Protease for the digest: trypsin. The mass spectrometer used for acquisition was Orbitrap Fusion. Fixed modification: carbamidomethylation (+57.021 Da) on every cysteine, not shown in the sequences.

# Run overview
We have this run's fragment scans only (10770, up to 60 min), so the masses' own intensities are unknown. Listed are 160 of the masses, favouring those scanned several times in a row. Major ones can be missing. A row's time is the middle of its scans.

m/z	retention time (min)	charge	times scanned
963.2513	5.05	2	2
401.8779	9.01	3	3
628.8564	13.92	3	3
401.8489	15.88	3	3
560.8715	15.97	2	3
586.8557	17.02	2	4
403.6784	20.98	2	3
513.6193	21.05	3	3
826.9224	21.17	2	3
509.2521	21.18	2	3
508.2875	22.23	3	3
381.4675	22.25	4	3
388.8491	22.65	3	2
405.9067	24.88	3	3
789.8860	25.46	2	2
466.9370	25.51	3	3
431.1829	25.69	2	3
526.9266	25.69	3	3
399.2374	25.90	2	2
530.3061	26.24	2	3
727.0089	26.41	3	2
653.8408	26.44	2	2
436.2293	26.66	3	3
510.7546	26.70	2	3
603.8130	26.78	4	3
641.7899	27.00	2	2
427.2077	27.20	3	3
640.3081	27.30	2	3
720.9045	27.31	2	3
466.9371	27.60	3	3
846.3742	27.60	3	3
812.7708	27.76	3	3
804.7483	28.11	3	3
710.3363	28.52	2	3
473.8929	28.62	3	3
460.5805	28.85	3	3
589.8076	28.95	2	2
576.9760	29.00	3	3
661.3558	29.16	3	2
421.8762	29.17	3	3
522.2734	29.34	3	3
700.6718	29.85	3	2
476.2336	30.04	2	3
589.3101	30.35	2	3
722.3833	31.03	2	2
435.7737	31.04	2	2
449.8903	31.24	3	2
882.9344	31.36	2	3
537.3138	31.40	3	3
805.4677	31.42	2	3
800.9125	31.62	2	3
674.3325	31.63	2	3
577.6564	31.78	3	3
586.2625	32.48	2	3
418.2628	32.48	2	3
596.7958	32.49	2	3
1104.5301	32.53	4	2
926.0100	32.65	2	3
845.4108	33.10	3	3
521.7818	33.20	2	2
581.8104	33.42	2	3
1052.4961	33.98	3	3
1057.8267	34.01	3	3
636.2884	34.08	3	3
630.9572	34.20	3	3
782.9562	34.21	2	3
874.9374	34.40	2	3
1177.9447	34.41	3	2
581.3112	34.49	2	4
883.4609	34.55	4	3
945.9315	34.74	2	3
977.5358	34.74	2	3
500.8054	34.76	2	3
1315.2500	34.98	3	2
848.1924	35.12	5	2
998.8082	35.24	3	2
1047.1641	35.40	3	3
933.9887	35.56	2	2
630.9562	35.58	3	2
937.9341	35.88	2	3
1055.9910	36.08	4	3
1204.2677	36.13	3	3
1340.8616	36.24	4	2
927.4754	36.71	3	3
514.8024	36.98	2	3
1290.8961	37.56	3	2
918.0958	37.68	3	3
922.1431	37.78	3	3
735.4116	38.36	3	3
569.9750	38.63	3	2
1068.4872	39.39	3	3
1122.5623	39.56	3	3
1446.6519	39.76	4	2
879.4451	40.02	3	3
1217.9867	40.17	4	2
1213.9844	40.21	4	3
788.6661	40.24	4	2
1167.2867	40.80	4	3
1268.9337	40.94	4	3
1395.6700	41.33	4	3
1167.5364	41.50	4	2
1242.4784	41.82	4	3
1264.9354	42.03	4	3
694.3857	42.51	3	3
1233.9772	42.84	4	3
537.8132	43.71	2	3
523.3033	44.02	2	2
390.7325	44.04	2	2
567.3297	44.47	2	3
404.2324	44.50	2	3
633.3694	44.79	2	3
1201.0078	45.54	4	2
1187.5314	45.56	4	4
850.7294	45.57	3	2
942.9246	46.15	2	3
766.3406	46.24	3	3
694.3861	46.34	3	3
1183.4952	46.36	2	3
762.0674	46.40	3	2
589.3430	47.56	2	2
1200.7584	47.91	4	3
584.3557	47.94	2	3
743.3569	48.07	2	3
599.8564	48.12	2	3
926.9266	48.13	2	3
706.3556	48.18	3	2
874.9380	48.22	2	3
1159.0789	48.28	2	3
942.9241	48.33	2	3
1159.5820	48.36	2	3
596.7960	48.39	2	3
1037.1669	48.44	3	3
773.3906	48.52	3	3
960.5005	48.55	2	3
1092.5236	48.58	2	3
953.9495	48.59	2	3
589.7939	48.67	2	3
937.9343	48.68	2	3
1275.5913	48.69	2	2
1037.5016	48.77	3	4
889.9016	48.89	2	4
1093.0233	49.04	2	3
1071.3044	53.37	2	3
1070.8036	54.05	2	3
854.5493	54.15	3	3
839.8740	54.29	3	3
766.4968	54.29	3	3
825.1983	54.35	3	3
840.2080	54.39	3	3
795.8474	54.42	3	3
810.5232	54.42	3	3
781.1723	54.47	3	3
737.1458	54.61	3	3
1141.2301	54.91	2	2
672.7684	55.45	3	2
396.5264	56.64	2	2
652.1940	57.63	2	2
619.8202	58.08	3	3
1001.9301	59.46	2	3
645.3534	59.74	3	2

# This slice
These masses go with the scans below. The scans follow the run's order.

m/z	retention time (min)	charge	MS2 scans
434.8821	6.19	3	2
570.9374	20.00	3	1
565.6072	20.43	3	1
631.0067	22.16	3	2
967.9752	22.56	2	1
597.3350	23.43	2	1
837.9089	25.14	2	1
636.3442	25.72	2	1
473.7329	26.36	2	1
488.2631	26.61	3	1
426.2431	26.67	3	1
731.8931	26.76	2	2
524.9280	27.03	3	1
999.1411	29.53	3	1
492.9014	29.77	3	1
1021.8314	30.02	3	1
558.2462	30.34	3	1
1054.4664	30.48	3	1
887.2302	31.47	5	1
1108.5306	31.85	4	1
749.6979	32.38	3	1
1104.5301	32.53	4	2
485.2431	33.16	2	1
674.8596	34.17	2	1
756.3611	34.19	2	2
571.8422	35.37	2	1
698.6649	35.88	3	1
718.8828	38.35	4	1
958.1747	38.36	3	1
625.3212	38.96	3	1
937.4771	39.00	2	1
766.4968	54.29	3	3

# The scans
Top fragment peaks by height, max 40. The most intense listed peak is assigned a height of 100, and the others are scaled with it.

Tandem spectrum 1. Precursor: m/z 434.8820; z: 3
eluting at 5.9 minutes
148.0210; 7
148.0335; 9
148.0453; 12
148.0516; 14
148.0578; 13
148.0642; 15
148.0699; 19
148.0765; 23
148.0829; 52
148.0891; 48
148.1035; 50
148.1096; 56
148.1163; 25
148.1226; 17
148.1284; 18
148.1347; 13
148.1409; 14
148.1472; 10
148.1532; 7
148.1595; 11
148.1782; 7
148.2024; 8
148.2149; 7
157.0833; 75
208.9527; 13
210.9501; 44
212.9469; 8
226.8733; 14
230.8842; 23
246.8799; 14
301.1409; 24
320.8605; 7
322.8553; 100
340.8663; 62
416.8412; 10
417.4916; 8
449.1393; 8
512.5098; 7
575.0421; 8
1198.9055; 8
Fragment ions: no ion series assigned
First choice: not identified

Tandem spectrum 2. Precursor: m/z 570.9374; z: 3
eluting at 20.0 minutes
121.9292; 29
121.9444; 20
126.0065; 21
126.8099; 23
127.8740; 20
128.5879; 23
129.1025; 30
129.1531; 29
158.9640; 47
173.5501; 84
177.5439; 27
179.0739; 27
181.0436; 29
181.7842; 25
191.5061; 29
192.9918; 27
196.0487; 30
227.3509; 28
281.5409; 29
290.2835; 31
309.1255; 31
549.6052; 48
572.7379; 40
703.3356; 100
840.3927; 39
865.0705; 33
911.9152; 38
Fragment ions: y6 at 703.3356; y7 +H at 840.3927; parent-64(3+) at 549.6052
First choice: KM[+15.9949]NSHEKHPETNSR
Assignment confidence: about even
Other contenders: none

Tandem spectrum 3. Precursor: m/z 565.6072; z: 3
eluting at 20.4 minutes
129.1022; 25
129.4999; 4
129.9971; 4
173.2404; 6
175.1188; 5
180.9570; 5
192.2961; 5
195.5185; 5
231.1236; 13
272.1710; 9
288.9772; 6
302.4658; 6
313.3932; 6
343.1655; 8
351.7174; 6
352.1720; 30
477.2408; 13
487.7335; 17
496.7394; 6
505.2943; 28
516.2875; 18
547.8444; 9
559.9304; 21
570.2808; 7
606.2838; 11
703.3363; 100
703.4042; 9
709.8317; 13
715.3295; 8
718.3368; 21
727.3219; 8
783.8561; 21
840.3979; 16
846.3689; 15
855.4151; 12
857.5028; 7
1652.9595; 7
Fragment ions: y1 +R at 175.1188; y4 +TNS at 477.2408; y5 +E at 606.2838; y6 +P at 703.3363; y6(2+) at 352.1720; y7 +H at 840.3979; y12(2+) at 718.3368; y13(2+) +M at 783.8561; b6 at 727.3219; b7 +K at 855.4151; b8(2+) +H at 496.7394; y6-18(2+) at 343.1655; b8-18(2+) at 487.7335; parent-17(3+) at 559.9304
First choice: KMNSHEKHPETNSR
Assignment confidence: almost certain
Other contenders: none

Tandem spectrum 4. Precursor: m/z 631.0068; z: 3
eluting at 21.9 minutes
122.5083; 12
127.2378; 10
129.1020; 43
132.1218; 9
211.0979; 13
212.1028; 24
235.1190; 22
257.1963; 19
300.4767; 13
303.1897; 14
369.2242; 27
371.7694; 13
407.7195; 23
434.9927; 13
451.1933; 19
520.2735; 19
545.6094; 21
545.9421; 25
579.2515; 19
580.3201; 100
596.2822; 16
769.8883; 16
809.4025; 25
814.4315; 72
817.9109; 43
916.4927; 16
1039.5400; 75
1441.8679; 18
Fragment ions: y3 +PPR at 369.2242; y5 +PN at 580.3201; y7 +PH at 814.4315; y7(2+) at 407.7195; y9 +PQ at 1039.5400; y9(2+) at 520.2735; y15(2+) at 817.9109; y15(3+) at 545.6094; b2 +KK at 257.1963; b2(2+) at 129.1020; y15-17(2+) at 809.4025; int PN at 212.1028; int PH at 235.1190; int PNANAQ at 596.2822; y15(3+) iso1 at 545.9421
First choice: KKPNANAQPQPHPNPPR
Assignment confidence: highly likely
Other contenders: none

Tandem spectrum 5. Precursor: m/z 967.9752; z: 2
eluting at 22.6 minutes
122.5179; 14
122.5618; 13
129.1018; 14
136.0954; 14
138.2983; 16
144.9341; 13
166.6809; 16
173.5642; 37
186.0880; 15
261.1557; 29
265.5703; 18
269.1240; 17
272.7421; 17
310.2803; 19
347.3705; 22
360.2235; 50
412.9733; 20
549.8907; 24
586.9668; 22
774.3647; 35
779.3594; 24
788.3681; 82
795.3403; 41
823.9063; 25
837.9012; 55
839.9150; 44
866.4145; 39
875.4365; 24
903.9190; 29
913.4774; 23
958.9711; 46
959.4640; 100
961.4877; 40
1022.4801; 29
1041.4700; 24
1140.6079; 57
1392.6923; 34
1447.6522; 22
Fragment ions: y3 +GGK at 261.1557; y4 +V at 360.2235; y9 at 913.4774; y11 +AR at 1140.6079; y13 +HD at 1392.6923; y16(2+) +NTA at 839.9150; y17(2+) +A at 875.4365; b2 +AN at 186.0880; b8 at 795.3403; b10 +AR at 1022.4801; b14 at 1447.6522; b15(2+) +Q at 788.3681; b16(2+) +V at 837.9012; b17(2+) +G at 866.4145; y1-18 at 129.1018; b15-18(2+) at 779.3594; parent-18(2+) at 958.9711; parent-17(2+) at 959.4640
First choice: ANANTAHDARPEAQQVGGK
Assignment confidence: almost certain
Other contenders: none

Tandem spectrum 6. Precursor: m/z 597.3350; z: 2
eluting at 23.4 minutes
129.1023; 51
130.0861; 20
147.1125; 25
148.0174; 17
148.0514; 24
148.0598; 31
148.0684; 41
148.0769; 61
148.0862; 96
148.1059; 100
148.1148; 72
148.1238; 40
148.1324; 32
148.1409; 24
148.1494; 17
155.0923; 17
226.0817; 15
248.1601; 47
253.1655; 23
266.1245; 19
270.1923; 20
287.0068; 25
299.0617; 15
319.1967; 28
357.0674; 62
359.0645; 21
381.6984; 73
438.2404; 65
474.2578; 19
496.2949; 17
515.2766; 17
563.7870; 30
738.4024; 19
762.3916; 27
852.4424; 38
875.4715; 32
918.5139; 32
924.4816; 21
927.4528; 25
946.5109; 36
Fragment ions: y1 +K at 147.1125; y2 +T at 248.1601; y3 +A at 319.1967; y8 at 924.4816; b2 +LR at 270.1923; b4 +PE at 496.2949; b6 +HE at 762.3916; b6(2+) at 381.6984; b7 +L at 875.4715; b7(2+) at 438.2404; b8 +A at 946.5109; y1-18 at 129.1023; y1-17 at 130.0861; b2-17 at 253.1655; b9-18(2+) at 515.2766; a8 at 918.5139
First choice: LRPEHELATK
Assignment confidence: almost certain
Other contenders: none

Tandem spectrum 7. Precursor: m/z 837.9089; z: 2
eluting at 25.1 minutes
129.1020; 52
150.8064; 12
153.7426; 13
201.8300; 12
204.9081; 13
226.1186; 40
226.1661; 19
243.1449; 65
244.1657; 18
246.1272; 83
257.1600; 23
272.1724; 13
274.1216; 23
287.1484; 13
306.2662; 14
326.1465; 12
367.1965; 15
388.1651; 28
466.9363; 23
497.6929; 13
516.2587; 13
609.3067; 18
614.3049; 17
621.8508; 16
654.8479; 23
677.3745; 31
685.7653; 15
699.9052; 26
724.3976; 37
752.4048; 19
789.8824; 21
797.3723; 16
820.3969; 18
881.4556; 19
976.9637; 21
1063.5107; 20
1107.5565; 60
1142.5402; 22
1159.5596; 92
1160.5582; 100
Fragment ions: y11 at 1159.5596; b2 +CI at 274.1216; b3 +N at 388.1651; b4 +K at 516.2587; y1-18 at 129.1020; y2-18 at 257.1600; y11-17 at 1142.5402; a2 at 246.1272; y11 iso1 at 1160.5582
First choice: CINKPGTALDNSEQK
Assignment confidence: about even
Other contenders: none

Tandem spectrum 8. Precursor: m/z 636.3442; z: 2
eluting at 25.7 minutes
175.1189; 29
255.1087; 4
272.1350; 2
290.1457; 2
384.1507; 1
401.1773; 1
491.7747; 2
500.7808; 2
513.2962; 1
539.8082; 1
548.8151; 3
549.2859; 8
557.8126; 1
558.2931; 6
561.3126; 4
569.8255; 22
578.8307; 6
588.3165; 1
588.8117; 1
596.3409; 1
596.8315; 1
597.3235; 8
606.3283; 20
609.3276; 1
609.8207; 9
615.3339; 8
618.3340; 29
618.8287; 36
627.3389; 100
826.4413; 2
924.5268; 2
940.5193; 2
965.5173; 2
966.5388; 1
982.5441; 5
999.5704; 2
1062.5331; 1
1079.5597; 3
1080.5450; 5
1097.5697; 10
Fragment ions: y1 +R at 175.1189; y2 +D at 290.1457; y8(2+) at 500.7808; y9(2+) +R at 578.8307; b2 +DR at 272.1350; b3 +E at 401.1773; b7 at 826.4413; b8 +R at 982.5441; b8(2+) at 491.7747; b9 +D at 1097.5697; b9(2+) at 549.2859; y9-18(2+) at 569.8255; b2-17 at 255.1087; b3-17 at 384.1507; b8-17 at 965.5173; b9-18 at 1079.5597; b9-17 at 1080.5450; parent-18(2+) at 627.3389
First choice: DRELQALRDR
Assignment confidence: almost certain
Other contenders: none

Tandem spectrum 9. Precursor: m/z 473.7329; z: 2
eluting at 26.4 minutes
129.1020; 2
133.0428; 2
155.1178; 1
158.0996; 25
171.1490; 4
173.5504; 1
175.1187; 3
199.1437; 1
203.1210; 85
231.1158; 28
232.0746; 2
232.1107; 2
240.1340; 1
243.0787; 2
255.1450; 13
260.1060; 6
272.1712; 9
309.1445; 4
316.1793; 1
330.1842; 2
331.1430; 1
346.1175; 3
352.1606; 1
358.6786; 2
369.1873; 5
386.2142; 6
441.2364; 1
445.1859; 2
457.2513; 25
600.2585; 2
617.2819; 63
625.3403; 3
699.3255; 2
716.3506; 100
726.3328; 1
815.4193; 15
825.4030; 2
Fragment ions: y1 +R at 175.1187; y2 +P at 272.1712; y3 +N at 386.2142; y4 +A at 457.2513; y5 +C at 617.2819; y5(2+) at 309.1445; y6 +V at 716.3506; y6(2+) at 358.6786; y7 +V at 815.4193; b2 +MV at 231.1158; b3 +V at 330.1842; y2-17 at 255.1450; y3-17 at 369.1873; y5-17 at 600.2585; y6-17 at 699.3255; a2 at 203.1210; int VV-28 at 171.1490; int VV at 199.1437; int CA at 232.0746; int VC-28 at 232.1107; int VC at 260.1060; int VCA at 331.1430; int CAN at 346.1175; int VCAN at 445.1859; C(cam) immonium at 133.0428
First choice: MVVCANPR
Assignment confidence: almost certain
Other contenders: none

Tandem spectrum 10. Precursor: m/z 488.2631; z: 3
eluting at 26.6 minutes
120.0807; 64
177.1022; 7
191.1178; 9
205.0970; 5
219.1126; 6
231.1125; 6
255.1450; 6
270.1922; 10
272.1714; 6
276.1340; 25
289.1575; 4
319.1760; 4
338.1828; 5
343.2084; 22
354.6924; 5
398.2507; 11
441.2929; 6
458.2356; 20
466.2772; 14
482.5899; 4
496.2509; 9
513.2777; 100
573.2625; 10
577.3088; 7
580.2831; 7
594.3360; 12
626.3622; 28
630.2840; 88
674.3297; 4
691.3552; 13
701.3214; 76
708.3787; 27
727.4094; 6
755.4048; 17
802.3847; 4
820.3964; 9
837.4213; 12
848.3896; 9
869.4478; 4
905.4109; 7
Fragment ions: y3 +YRK at 466.2772; y4 +Q at 594.3360; y5 +N at 708.3787; y5(2+) at 354.6924; y6 +E at 837.4213; b2 +RL at 270.1922; b3 +Q at 398.2507; b4 +D at 513.2777; b5 +L at 626.3622; b6 +E at 755.4048; b7 +N at 869.4478; y4-17 at 577.3088; y4-17(2+) at 289.1575; y5-17 at 691.3552; y6-17 at 820.3964; b3-17(2+) at 191.1178; b4-17 at 496.2509; a6 at 727.4094; parent-17(3+) at 482.5899
First choice: RLQDLENQYRK
Assignment confidence: almost certain
Other contenders: none

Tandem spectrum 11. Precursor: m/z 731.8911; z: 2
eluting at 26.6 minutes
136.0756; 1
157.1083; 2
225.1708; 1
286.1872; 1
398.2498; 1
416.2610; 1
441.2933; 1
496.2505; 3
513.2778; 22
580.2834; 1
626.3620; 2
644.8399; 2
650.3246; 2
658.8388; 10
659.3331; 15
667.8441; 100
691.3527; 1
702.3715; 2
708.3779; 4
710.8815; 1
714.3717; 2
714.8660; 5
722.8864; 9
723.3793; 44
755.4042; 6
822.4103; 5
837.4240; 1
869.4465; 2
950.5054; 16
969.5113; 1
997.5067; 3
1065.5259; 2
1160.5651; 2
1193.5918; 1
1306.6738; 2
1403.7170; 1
Same neutral mass as scan 10, in a different charge state and at about the same time. Shared peaks include that scan's b3, b4, b5, b6, b7, y5 and y6.
Fragment ions: y5 at 708.3779; y6 +E at 837.4240; y7 +L at 950.5054; y8 +D at 1065.5259; y9 +Q at 1193.5918; y10 +L at 1306.6738; b3 +RLQ at 398.2498; b4 +D at 513.2778; b5 +L at 626.3620; b6 +E at 755.4042; b7 +N at 869.4465; b8 +Q at 997.5067; b9 +Y at 1160.5651; b10(2+) +R at 658.8388; y2-17 at 286.1872; y5-17 at 691.3527; y10-18(2+) at 644.8399; b4-17 at 496.2505; b10-17(2+) at 650.3246; a8 at 969.5113; parent-18(2+) at 722.8864; parent-17(2+) at 723.3793; Y immonium at 136.0756
First choice: RLQDLENQYRK
Assignment confidence: almost certain
Other contenders: none

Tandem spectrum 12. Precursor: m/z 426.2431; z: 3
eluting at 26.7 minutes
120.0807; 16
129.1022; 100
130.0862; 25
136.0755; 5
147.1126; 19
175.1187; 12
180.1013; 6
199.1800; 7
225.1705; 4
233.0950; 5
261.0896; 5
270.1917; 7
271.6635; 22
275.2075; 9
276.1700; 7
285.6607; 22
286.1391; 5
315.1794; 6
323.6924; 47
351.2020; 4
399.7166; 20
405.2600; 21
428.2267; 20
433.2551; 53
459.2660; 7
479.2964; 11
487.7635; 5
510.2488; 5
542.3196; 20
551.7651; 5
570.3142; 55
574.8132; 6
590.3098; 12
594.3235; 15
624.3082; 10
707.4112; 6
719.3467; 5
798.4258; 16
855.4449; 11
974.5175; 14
Fragment ions: y1 +K at 147.1126; y2 +K at 275.2075; y4 +GF at 479.2964; y5 +D at 594.3235; y6 +L at 707.4112; b2 +RL at 270.1917; b3 +Y at 433.2551; b4 +H at 570.3142; b4(2+) at 285.6607; b6 +LD at 798.4258; b6(2+) at 399.7166; b7 +G at 855.4449; b7(2+) at 428.2267; y1-18 at 129.1022; y1-17 at 130.0862; a3 at 405.2600; a4 at 542.3196; int FK at 276.1700; int LDG at 286.1391; F immonium at 120.0807; Y immonium at 136.0755
First choice: RLYHLDGFKK
Assignment confidence: almost certain
Other contenders: none

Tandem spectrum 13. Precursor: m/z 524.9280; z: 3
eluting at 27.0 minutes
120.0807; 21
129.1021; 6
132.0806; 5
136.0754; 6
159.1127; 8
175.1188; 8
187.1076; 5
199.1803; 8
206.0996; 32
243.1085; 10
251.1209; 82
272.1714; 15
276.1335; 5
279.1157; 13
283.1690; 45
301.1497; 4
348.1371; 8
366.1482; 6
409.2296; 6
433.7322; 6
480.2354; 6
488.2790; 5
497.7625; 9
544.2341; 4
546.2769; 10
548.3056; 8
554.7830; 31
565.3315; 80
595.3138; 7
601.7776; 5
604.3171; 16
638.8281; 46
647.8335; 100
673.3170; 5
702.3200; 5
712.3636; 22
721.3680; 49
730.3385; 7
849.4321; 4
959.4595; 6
Fragment ions: y1 +R at 175.1188; y2 +P at 272.1714; y4 +HR at 565.3315; y4(2+) at 283.1690; y7(2+) +SVD at 433.7322; y8(2+) +Q at 497.7625; y9(2+) +N at 554.7830; y10(2+) +V at 604.3171; y11(2+) +S at 647.8335; y12(2+) +F at 721.3680; b2 +MF at 279.1157; b3 +S at 366.1482; y4-17 at 548.3056; y7-17 at 849.4321; y10-18(2+) at 595.3138; y11-18(2+) at 638.8281; y12-18(2+) at 712.3636; b3-18 at 348.1371; a2 at 251.1209; int SV-28 at 159.1127; int SV at 187.1076; int NQ at 243.1085; int SVN at 301.1497; F immonium at 120.0807
First choice: MFSVNQSVDHRPR
Assignment confidence: almost certain
Other contenders: none

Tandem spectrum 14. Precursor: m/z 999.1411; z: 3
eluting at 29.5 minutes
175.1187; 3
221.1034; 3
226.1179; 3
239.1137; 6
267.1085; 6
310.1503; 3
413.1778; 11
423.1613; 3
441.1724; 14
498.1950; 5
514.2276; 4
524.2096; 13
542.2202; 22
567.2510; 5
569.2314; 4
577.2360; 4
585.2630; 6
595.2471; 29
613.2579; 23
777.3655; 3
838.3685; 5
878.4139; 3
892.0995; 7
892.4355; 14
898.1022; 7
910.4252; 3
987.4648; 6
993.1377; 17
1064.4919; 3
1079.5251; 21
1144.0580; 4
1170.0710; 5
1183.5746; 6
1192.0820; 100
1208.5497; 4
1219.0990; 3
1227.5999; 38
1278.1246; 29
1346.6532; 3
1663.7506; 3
Fragment ions: y1 +R at 175.1187; y8 at 777.3655; y9 +T at 878.4139; y10 +W at 1064.4919; y12 +GS at 1208.5497; y16 at 1663.7506; y17(2+) +R at 910.4252; y20(2+) +PQL at 1079.5251; y22(2+) +PQ at 1192.0820; y23(2+) +A at 1227.5999; y24(2+) +T at 1278.1246; y25(2+) +H at 1346.6532; y25(3+) at 898.1022; b4 at 441.1724; b5 +T at 542.2202; b6 +A at 613.2579; b8 +PQ at 838.3685; y22-17(2+) at 1183.5746; b4-18 at 423.1613; b5-18 at 524.2096; b6-18 at 595.2471; a4 at 413.1778; a5 at 514.2276; a6 at 585.2630; parent-18(3+) at 993.1377; int HT-18 at 221.1034; int PQ at 226.1179; int HT at 239.1137; int EH at 267.1085; int HTA at 310.1503
First choice: SSEHTAPQPQLRPQTEGSWTCGGTAGVR
Assignment confidence: highly likely
Other contenders: none

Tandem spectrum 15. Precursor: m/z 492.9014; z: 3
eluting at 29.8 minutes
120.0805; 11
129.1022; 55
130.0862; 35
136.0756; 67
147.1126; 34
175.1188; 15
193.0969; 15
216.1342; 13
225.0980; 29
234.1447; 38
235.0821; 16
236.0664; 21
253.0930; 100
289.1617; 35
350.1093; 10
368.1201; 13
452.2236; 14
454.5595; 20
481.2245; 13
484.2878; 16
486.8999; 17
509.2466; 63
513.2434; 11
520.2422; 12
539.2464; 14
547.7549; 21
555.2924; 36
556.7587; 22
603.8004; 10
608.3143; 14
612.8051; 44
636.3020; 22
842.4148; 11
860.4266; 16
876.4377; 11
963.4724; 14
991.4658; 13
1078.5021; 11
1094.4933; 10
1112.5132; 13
Fragment ions: y1 +K at 147.1126; y2 +S at 234.1447; y5 +SSM at 539.2464; y6 +P at 636.3020; y10(2+) at 555.2924; y11(2+) +D at 612.8051; y12(3+) +H at 454.5595; b2 +DH at 253.0930; b3 +D at 368.1201; b9(2+) at 513.2434; b10 +S at 1112.5132; b10(2+) at 556.7587; y1-18 at 129.1022; y1-17 at 130.0862; y2-18 at 216.1342; y11-18(2+) at 603.8004; b2-18 at 235.0821; b3-18 at 350.1093; b10-18 at 1094.4933; b10-18(2+) at 547.7549; a2 at 225.0980; parent-18(3+) at 486.8999; F immonium at 120.0805
First choice: DHDGFRIPSSMSK
Assignment confidence: almost certain
Other contenders: none
Probable second peptide in the scan: SSLPHHMGGYYEVGYGGR/4 at m/z 492.48, with y1 at 175.1188; y3 at 289.1617; y4 at 452.2236; y5 at 509.2466; y6 at 608.3143

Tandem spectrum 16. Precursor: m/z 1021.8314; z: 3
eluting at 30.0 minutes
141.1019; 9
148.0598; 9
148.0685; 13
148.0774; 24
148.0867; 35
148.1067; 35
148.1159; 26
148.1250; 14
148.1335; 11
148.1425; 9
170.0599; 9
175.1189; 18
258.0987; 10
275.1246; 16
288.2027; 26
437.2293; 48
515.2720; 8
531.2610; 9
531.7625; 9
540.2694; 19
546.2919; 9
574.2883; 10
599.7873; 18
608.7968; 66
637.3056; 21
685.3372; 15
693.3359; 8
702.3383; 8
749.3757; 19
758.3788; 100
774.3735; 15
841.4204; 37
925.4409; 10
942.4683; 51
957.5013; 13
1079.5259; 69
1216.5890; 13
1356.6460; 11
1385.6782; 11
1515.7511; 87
Fragment ions: no ion series assigned
First choice: no confident match

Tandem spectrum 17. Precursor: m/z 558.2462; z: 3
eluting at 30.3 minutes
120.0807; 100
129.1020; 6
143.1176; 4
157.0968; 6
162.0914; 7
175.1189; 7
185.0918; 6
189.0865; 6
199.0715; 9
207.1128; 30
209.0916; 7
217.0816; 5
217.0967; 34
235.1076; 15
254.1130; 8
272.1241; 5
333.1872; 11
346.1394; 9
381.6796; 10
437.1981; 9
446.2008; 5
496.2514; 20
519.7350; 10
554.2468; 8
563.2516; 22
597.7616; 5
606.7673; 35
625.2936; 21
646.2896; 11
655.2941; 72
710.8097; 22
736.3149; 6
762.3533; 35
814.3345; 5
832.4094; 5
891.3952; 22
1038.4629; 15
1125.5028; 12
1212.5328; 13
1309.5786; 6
Fragment ions: y1 +R at 175.1189; y3 +GT at 333.1872; y4 +Y at 496.2514; y5 +E at 625.2936; y6 +H at 762.3533; y6(2+) at 381.6796; y7 +E at 891.3952; y7(2+) at 446.2008; y8 +F at 1038.4629; y8(2+) at 519.7350; y9 +S at 1125.5028; y9(2+) at 563.2516; y10 +S at 1212.5328; y10(2+) at 606.7673; y11 +P at 1309.5786; y11(2+) at 655.2941; b2 +FS at 235.1076; y7-18(2+) at 437.1981; y9-18(2+) at 554.2468; y10-18(2+) at 597.7616; y11-18(2+) at 646.2896; y12-18(2+) at 710.8097; b2-18 at 217.0967; b3-18 at 346.1394; a2 at 207.1128; int PS-28 at 157.0968; int PS at 185.0918; int SE-28 at 189.0865; int SE-18 at 199.0715; int SE at 217.0816; int PSS-18 at 254.1130; int PSS at 272.1241; F immonium at 120.0807
First choice: FSEPSSFEHEYGTR
Assignment confidence: almost certain
Other contenders: none

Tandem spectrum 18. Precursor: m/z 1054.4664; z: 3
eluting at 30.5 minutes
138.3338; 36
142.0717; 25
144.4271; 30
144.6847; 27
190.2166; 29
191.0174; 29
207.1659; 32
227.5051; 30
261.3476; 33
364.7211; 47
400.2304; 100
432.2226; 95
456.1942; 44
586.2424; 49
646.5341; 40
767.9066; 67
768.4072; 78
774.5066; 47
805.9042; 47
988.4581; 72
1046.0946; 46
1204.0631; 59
Fragment ions: no ion series assigned
First choice: none found

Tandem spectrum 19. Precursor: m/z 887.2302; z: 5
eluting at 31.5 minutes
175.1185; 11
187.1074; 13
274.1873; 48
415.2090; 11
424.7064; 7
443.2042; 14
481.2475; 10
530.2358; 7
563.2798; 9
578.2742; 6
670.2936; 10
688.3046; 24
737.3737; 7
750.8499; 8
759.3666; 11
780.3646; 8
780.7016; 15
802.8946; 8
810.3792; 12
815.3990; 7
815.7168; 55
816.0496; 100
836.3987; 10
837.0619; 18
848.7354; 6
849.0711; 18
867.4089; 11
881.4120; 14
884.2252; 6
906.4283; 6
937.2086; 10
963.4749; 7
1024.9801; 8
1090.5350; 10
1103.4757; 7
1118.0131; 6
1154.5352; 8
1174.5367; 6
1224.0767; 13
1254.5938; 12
Fragment ions: y1 +R at 175.1185; y2 +V at 274.1873; y9 at 1154.5352; y14(2+) at 867.4089; y19(3+) at 780.3646; y21(3+) +PA at 836.3987; b4 at 443.2042; b5 +S at 530.2358; b7 +GT at 688.3046; b18(2+) at 906.4283; y6-64 at 737.3737; y9-64 at 1090.5350; b7-18 at 670.2936; a4 at 415.2090; y19(3+) iso1 at 780.7016
First choice: ASFHSGTPPPFGGASHLYIPAPPHHHPHHHAPQQHQM[+15.9949]DVR at M+1
Assignment confidence: highly likely
Other contenders: none

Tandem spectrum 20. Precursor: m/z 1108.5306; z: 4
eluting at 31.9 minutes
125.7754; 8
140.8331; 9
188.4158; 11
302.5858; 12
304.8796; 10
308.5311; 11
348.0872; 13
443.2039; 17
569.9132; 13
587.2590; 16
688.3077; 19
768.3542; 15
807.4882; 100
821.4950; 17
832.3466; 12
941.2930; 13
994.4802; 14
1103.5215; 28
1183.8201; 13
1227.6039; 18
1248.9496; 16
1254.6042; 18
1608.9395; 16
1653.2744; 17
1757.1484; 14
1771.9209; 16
Fragment ions: y29(2+) at 1653.2744; b4 at 443.2039; b6 +SG at 587.2590; b7 +T at 688.3077; b16(2+) at 768.3542
First choice: ASFHSGTPPPFGGASHLYIPAPPHHHPHHHAPQQHQM[+15.9949]DVR
Assignment confidence: about even
Other contenders: none

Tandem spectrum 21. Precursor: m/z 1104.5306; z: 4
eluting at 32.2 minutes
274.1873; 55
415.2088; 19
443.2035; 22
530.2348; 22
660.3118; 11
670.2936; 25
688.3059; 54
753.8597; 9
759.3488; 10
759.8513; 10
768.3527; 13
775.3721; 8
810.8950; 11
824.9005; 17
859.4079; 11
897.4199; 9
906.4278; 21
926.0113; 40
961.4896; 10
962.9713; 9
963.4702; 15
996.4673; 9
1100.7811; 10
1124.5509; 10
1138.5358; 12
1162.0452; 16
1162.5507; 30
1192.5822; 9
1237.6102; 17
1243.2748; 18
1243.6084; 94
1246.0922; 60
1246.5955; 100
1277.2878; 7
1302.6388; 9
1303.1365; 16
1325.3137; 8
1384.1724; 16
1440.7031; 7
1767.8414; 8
Fragment ions: y2 +VR at 274.1873; y9 at 1138.5358; y14(2+) at 859.4079; y16(2+) +HH at 996.4673; y19(2+) +PPH at 1162.0452; y21(2+) +PA at 1246.0922; y22(2+) +I at 1302.6388; y23(2+) +Y at 1384.1724; y24(2+) +L at 1440.7031; y33(3+) at 1243.2748; b4 at 443.2035; b5 +S at 530.2348; b7 +GT at 688.3059; b16(2+) at 768.3527; b17(2+) +L at 824.9005; b18(2+) +Y at 906.4278; b19(2+) +I at 962.9713; b7-18 at 670.2936; b16-18(2+) at 759.3488; b18-18(2+) at 897.4199; a4 at 415.2088; a7 at 660.3118; b16-18(2+) iso1 at 759.8513; b19(2+) iso1 at 963.4702; y19(2+) iso1 at 1162.5507; y21(2+) iso1 at 1246.5955; y22(2+) iso1 at 1303.1365
First choice: ASFHSGTPPPFGGASHLYIPAPPHHHPHHHAPQQHQMDVR
Assignment confidence: highly likely
Other contenders: none

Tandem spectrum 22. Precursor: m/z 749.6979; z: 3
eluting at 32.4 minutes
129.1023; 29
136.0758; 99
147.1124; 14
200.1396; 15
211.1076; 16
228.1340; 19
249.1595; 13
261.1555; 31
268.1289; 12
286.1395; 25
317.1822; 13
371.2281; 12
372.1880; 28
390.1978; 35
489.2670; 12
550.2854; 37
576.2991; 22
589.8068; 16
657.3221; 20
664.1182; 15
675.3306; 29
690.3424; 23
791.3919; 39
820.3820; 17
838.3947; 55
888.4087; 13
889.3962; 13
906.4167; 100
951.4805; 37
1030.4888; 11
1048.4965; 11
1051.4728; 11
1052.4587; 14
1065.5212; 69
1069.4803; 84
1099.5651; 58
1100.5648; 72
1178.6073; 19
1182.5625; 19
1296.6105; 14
Fragment ions: y1 +K at 147.1124; y2 +N at 261.1555; y3 +E at 390.1978; y4 +V at 489.2670; y5 +S at 576.2991; y6 +N at 690.3424; y7 +T at 791.3919; y8 +D at 906.4167; y9 +Y at 1069.4803; y10 +L at 1182.5625; y11 +N at 1296.6105; b3 +KST at 317.1822; b7 at 675.3306; b8 +Y at 838.3947; b9 +L at 951.4805; b10 +N at 1065.5212; b11 +L at 1178.6073; b11(2+) at 589.8068; y1-18 at 129.1023; y3-18 at 372.1880; y8-18 at 888.4087; y8-17 at 889.3962; y9-18 at 1051.4728; y9-17 at 1052.4587; b6-17(2+) at 286.1395; b7-18 at 657.3221; b8-18 at 820.3820; b10-17 at 1048.4965; int LN-28 at 200.1396; int LN at 228.1340; Y immonium at 136.0758
First choice: KSTPSSSYLNLYDTNSVENK
Assignment confidence: almost certain
Other contenders: none

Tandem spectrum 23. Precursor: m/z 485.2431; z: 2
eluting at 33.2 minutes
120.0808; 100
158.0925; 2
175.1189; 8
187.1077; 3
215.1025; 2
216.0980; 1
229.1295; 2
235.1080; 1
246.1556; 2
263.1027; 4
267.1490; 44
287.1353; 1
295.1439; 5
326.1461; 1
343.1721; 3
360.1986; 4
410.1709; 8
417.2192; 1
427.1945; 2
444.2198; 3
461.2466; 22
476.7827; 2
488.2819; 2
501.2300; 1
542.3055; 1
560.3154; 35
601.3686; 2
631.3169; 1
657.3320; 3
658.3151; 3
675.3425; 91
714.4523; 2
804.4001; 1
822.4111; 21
Fragment ions: y1 +R at 175.1189; y2 +A at 246.1556; y3 +N at 360.1986; y4 +T at 461.2466; y5 +V at 560.3154; y6 +D at 675.3425; y7 +F at 822.4111; b2 +FF at 295.1439; b3 +D at 410.1709; y1-17 at 158.0925; y2-17 at 229.1295; y3-17 at 343.1721; y4-17 at 444.2198; y5-18 at 542.3055; y6-18 at 657.3320; y6-17 at 658.3151; y7-18 at 804.4001; a2 at 267.1490; int DV-28 at 187.1077; int DV at 215.1025; int TN at 216.0980; int FD-28 at 235.1080; int FD at 263.1027; int TNA at 287.1353; F immonium at 120.0808
First choice: FFDVTNAR
Assignment confidence: almost certain
Other contenders: none

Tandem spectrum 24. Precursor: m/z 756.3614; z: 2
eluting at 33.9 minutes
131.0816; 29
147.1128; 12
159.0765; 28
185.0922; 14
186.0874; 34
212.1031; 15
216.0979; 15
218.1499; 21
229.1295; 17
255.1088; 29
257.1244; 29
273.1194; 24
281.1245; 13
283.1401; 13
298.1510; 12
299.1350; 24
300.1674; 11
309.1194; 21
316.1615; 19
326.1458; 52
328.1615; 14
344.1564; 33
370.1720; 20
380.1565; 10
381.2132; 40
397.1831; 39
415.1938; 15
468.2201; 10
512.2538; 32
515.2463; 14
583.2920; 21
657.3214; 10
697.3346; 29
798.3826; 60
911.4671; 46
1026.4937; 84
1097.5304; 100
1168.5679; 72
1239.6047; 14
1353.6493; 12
Fragment ions: y1 +K at 147.1128; y2 +A at 218.1499; y3 +Y at 381.2132; y4 +M at 512.2538; y5 +A at 583.2920; y6 +N at 697.3346; y7 +T at 798.3826; y8 +L at 911.4671; y9 +D at 1026.4937; y10 +A at 1097.5304; y11 +A at 1168.5679; y12 +A at 1239.6047; y14 +GG at 1353.6493; b2 +SA at 159.0765; b3 +G at 216.0979; b4 +G at 273.1194; b5 +A at 344.1564; b6 +A at 415.1938; b4-18 at 255.1088; b5-18 at 326.1458; b6-18 at 397.1831; b7-18 at 468.2201; a2 at 131.0816; a5 at 316.1615; int NA at 186.0874; int AGGA at 257.1244
First choice: SAGGAAADLTNAMYAK
Assignment confidence: almost certain
Other contenders: none

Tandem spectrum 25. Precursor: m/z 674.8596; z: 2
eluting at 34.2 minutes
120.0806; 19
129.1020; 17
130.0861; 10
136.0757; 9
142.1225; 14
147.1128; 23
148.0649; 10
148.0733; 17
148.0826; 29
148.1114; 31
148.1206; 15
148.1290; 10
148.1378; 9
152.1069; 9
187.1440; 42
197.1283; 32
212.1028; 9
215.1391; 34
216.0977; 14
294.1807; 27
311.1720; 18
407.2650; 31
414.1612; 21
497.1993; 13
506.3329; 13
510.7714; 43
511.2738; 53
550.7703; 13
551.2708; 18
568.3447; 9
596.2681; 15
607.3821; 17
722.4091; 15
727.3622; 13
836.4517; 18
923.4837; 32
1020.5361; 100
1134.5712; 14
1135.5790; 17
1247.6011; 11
Fragment ions: y1 +K at 147.1128; y2 +F at 294.1807; y3 +L at 407.2650; y4 +V at 506.3329; y5 +T at 607.3821; y6 +D at 722.4091; y7 +N at 836.4517; y8 +S at 923.4837; y9 +P at 1020.5361; y9(2+) at 510.7714; y10 +N at 1134.5712; b2 +LT at 215.1391; y1-18 at 129.1020; y1-17 at 130.0861; b2-18 at 197.1283; b3-18 at 311.1720; a2 at 187.1440; int NP at 212.1028; int TN at 216.0977; int PSND at 414.1612; F immonium at 120.0806; y9(2+) iso1 at 511.2738; y10 iso1 at 1135.5790
First choice: LTNPSNDTVLFK
Assignment confidence: almost certain
Other contenders: none

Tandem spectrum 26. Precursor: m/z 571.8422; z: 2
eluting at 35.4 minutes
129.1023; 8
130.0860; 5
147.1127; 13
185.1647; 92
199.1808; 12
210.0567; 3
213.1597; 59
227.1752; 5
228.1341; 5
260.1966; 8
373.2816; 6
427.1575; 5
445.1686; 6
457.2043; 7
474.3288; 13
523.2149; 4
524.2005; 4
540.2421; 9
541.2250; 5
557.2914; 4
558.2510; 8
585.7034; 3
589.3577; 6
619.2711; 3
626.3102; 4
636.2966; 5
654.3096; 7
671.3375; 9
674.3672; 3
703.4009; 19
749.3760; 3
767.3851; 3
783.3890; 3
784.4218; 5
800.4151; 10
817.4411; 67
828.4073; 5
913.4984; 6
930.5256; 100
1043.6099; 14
Fragment ions: y1 +K at 147.1127; y2 +L at 260.1966; y3 +L at 373.2816; y4 +T at 474.3288; y5 +D at 589.3577; y6 +N at 703.4009; y7 +N at 817.4411; y8 +L at 930.5256; y9 +L at 1043.6099; b2 +VL at 213.1597; y1-18 at 129.1023; y1-17 at 130.0860; y7-17 at 800.4151; y8-17 at 913.4984; a2 at 185.1647; int LL-28 at 199.1808; int LL at 227.1752; int LN at 228.1341; int NNDT at 445.1686; int LNND at 457.2043
First choice: VLLNNDTLLK
Assignment confidence: almost certain
Other contenders: none

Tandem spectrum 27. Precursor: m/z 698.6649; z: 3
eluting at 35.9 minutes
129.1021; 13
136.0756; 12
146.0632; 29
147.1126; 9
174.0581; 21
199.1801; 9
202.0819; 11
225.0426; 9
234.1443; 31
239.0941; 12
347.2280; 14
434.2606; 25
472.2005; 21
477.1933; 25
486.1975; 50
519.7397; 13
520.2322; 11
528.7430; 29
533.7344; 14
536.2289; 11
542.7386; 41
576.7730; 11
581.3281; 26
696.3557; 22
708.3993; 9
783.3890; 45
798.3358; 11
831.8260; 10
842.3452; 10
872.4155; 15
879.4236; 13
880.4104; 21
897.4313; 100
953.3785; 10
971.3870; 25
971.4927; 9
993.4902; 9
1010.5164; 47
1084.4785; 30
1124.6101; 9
Fragment ions: y1 +K at 147.1126; y2 +S at 234.1443; y3 +L at 347.2280; y4 +S at 434.2606; y5 +F at 581.3281; y6 +D at 696.3557; y7 +S at 783.3890; y8 +N at 897.4313; y9 +L at 1010.5164; b1 +[+42.0106]-M at 174.0581; b7 at 842.3452; b8 +E at 971.3870; b8(2+) at 486.1975; b9 +L at 1084.4785; b9(2+) at 542.7386; y1-18 at 129.1021; y8-18 at 879.4236; y8-17 at 880.4104; y9-17 at 993.4902; b4-18 at 536.2289; b8-18 at 953.3785; b8-18(2+) at 477.1933; b9-18(2+) at 533.7344; a1 at 146.0632; int NS at 202.0819
First choice: [+42.0106]-MDKHNSSELLNSDFSLSK
Assignment confidence: almost certain
Other contenders: none

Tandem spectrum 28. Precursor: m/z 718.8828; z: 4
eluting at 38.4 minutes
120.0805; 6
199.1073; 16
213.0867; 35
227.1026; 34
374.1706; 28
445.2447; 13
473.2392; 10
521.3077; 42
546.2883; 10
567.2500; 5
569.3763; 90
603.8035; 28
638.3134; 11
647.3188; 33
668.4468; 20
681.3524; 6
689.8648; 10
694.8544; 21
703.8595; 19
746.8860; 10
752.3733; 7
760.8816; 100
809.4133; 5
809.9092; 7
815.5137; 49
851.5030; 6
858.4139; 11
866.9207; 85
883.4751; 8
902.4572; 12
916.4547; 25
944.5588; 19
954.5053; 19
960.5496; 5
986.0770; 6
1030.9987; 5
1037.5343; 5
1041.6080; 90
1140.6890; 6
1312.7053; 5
Fragment ions: y5 at 569.3763; y6 +V at 668.4468; y7 +F at 815.5137; y8 +E at 944.5588; y9 +P at 1041.6080; y9(2+) at 521.3077; b11 at 883.4751; b12 +A at 954.5053; b13(2+) +H at 546.2883; b14(2+) +D at 603.8035; b15(2+) +S at 647.3188; b16(2+) +L at 703.8595; b17(2+) +N at 760.8816; b18(2+) +P at 809.4133; b19(2+) +D at 866.9207; b20(2+) +V at 916.4547; b15-18(2+) at 638.3134; b16-18(2+) at 694.8544; b17-17(2+) at 752.3733; b19-17(2+) at 858.4139; int PE-28 at 199.1073; int PD at 213.0867; int PE at 227.1026; int PEF at 374.1706; int VPEF at 473.2392; F immonium at 120.0805; b18(2+) iso1 at 809.9092
First choice: TGR[+14.0157]GGLAGGAAAHDSLNPDVPEFVPLALR
Assignment confidence: more likely than not
Other contenders: none

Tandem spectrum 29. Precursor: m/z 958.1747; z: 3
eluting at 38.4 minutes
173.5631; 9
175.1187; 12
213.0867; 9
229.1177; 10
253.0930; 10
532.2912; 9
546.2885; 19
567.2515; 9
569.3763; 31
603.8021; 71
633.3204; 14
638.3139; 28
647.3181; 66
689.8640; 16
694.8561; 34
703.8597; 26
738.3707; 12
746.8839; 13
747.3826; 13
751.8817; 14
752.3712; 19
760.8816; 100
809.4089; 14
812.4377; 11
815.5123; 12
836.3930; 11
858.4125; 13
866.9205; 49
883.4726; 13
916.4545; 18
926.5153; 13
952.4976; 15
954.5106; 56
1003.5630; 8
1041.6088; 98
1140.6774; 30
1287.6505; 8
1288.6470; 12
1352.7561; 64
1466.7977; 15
Fragment ions: y1 +R at 175.1187; y5 at 569.3763; y7 +FV at 815.5123; y9 +PE at 1041.6088; y10 +V at 1140.6774; y12 +PD at 1352.7561; y13 +N at 1466.7977; b10 at 812.4377; b11 +A at 883.4726; b12 +A at 954.5106; b13(2+) +H at 546.2885; b14(2+) +D at 603.8021; b15(2+) +S at 647.3181; b16(2+) +L at 703.8597; b17(2+) +N at 760.8816; b18(2+) +P at 809.4089; b19(2+) +D at 866.9205; b20(2+) +V at 916.4545; b15-18(2+) at 638.3139; b16-18(2+) at 694.8561; b17-18(2+) at 751.8817; b17-17(2+) at 752.3712; b19-17(2+) at 858.4125; a12 at 926.5153; parent-17(3+) at 952.4976; int PD at 213.0867; int HD at 253.0930
First choice: TGR[+14.0157]GGLAGGAAAHDSLNPDVPEFVPLALR
Assignment confidence: more likely than not
Other contenders: none

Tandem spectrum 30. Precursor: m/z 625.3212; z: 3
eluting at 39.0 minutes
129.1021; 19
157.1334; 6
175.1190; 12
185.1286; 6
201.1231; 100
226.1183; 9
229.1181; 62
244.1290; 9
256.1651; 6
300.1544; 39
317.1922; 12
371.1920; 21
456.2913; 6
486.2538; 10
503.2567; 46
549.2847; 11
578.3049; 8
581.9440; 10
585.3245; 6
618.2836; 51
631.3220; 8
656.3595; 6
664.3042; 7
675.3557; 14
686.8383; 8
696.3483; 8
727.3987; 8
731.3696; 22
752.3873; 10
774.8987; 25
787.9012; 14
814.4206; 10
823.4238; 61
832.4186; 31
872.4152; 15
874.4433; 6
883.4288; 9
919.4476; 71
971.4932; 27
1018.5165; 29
Fragment ions: y1 +R at 175.1190; y3 +AA at 317.1922; y5 +GE at 503.2567; y6 +D at 618.2836; y7 +L at 731.3696; y8 +T at 832.4186; y9 +S at 919.4476; y10 +V at 1018.5165; y12(2+) +DK at 631.3220; y14(2+) +LE at 752.3873; y15(2+) +A at 787.9012; y16(2+) +A at 823.4238; y16(3+) at 549.2847; b2 +DL at 229.1181; b3 +A at 300.1544; b4 +A at 371.1920; y13-18(2+) at 686.8383; a2 at 201.1231; int LA-28 at 157.1334; int LA at 185.1286; int DK at 244.1290; int LAA at 256.1651; int LEDK at 486.2538
First choice: DLAALEDKVSTLDGEAAR
Assignment confidence: almost certain
Other contenders: none

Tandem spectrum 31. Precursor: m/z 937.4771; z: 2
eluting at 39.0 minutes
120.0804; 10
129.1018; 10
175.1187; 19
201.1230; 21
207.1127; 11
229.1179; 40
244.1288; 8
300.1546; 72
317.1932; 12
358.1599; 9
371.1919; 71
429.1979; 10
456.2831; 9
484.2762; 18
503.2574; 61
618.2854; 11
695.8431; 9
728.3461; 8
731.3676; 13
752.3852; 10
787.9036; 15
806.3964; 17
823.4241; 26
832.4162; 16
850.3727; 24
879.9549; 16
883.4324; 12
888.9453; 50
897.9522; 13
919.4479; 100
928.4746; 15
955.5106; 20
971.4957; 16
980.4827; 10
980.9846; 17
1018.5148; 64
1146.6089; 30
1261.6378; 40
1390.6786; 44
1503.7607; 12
Same neutral mass as scan 30, at another charge and at about the same time. The peaks in common include that scan's y6, y7, y8, y9, y10, y14(2+), y15(2+) and y16(2+).
Fragment ions: y1 +R at 175.1187; y3 +AA at 317.1932; y5 +GE at 503.2574; y6 +D at 618.2854; y7 +L at 731.3676; y8 +T at 832.4162; y9 +S at 919.4479; y10 +V at 1018.5148; y11 +K at 1146.6089; y12 +D at 1261.6378; y13 +E at 1390.6786; y13(2+) at 695.8431; y14 +L at 1503.7607; y14(2+) at 752.3852; y15(2+) +A at 787.9036; y16(2+) +A at 823.4241; b2 +DL at 229.1179; b3 +A at 300.1546; b4 +A at 371.1919; b5 +L at 484.2762; b7 +ED at 728.3461; b9 +KV at 955.5106; b16-17(2+) at 806.3964; a2 at 201.1230; a5 at 456.2831; parent-18(2+) at 928.4746; int DK at 244.1288; int LED at 358.1599; int ALED at 429.1979
First choice: DLAALEDKVSTLDGEAAR
Assignment confidence: almost certain
Other contenders: none

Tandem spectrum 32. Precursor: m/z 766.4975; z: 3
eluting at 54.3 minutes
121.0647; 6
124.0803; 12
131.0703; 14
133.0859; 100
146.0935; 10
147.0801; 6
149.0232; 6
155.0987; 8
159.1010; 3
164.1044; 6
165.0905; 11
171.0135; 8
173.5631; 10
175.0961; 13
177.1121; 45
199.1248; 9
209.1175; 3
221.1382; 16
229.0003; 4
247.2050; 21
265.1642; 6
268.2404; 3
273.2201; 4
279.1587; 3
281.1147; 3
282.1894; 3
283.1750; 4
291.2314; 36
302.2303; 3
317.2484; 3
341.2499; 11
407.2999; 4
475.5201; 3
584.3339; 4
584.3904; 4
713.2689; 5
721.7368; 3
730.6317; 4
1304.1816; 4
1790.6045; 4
Fragment ions: no ion series assigned
First choice: no reliable match

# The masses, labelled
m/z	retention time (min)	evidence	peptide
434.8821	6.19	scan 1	unassigned
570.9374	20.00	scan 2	KM[+15.9949]NSHEKHPETNSR (uncertain)
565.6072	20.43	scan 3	KMNSHEKHPETNSR
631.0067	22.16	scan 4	KKPNANAQPQPHPNPPR
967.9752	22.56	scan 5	ANANTAHDARPEAQQVGGK
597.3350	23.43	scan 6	LRPEHELATK
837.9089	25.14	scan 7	CINKPGTALDNSEQK (uncertain)
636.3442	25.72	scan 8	DRELQALRDR
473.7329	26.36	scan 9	MVVCANPR
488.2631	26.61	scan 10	RLQDLENQYRK
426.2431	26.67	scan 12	RLYHLDGFKK
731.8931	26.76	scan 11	RLQDLENQYRK
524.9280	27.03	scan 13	MFSVNQSVDHRPR
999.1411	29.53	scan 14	SSEHTAPQPQLRPQTEGSWTCGGTAGVR
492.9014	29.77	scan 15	DHDGFRIPSSMSK
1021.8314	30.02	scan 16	unassigned
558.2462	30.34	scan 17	FSEPSSFEHEYGTR
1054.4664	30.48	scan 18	unassigned
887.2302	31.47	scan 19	ASFHSGTPPPFGGASHLYIPAPPHHHPHHHAPQQHQM[+15.9949]DVR at M+1
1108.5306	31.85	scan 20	ASFHSGTPPPFGGASHLYIPAPPHHHPHHHAPQQHQM[+15.9949]DVR (uncertain)
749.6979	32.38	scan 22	KSTPSSSYLNLYDTNSVENK
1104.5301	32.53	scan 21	ASFHSGTPPPFGGASHLYIPAPPHHHPHHHAPQQHQMDVR
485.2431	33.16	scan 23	FFDVTNAR
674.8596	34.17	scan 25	LTNPSNDTVLFK
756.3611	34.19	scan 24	SAGGAAADLTNAMYAK
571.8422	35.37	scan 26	VLLNNDTLLK
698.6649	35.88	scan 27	[+42.0106]-MDKHNSSELLNSDFSLSK
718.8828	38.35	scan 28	TGR[+14.0157]GGLAGGAAAHDSLNPDVPEFVPLALR (uncertain)
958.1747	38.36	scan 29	TGR[+14.0157]GGLAGGAAAHDSLNPDVPEFVPLALR (uncertain)
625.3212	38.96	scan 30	DLAALEDKVSTLDGEAAR
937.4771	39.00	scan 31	DLAALEDKVSTLDGEAAR
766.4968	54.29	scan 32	likely an ethoxylated polymer, one of a series 44.026 Da apart in neutral mass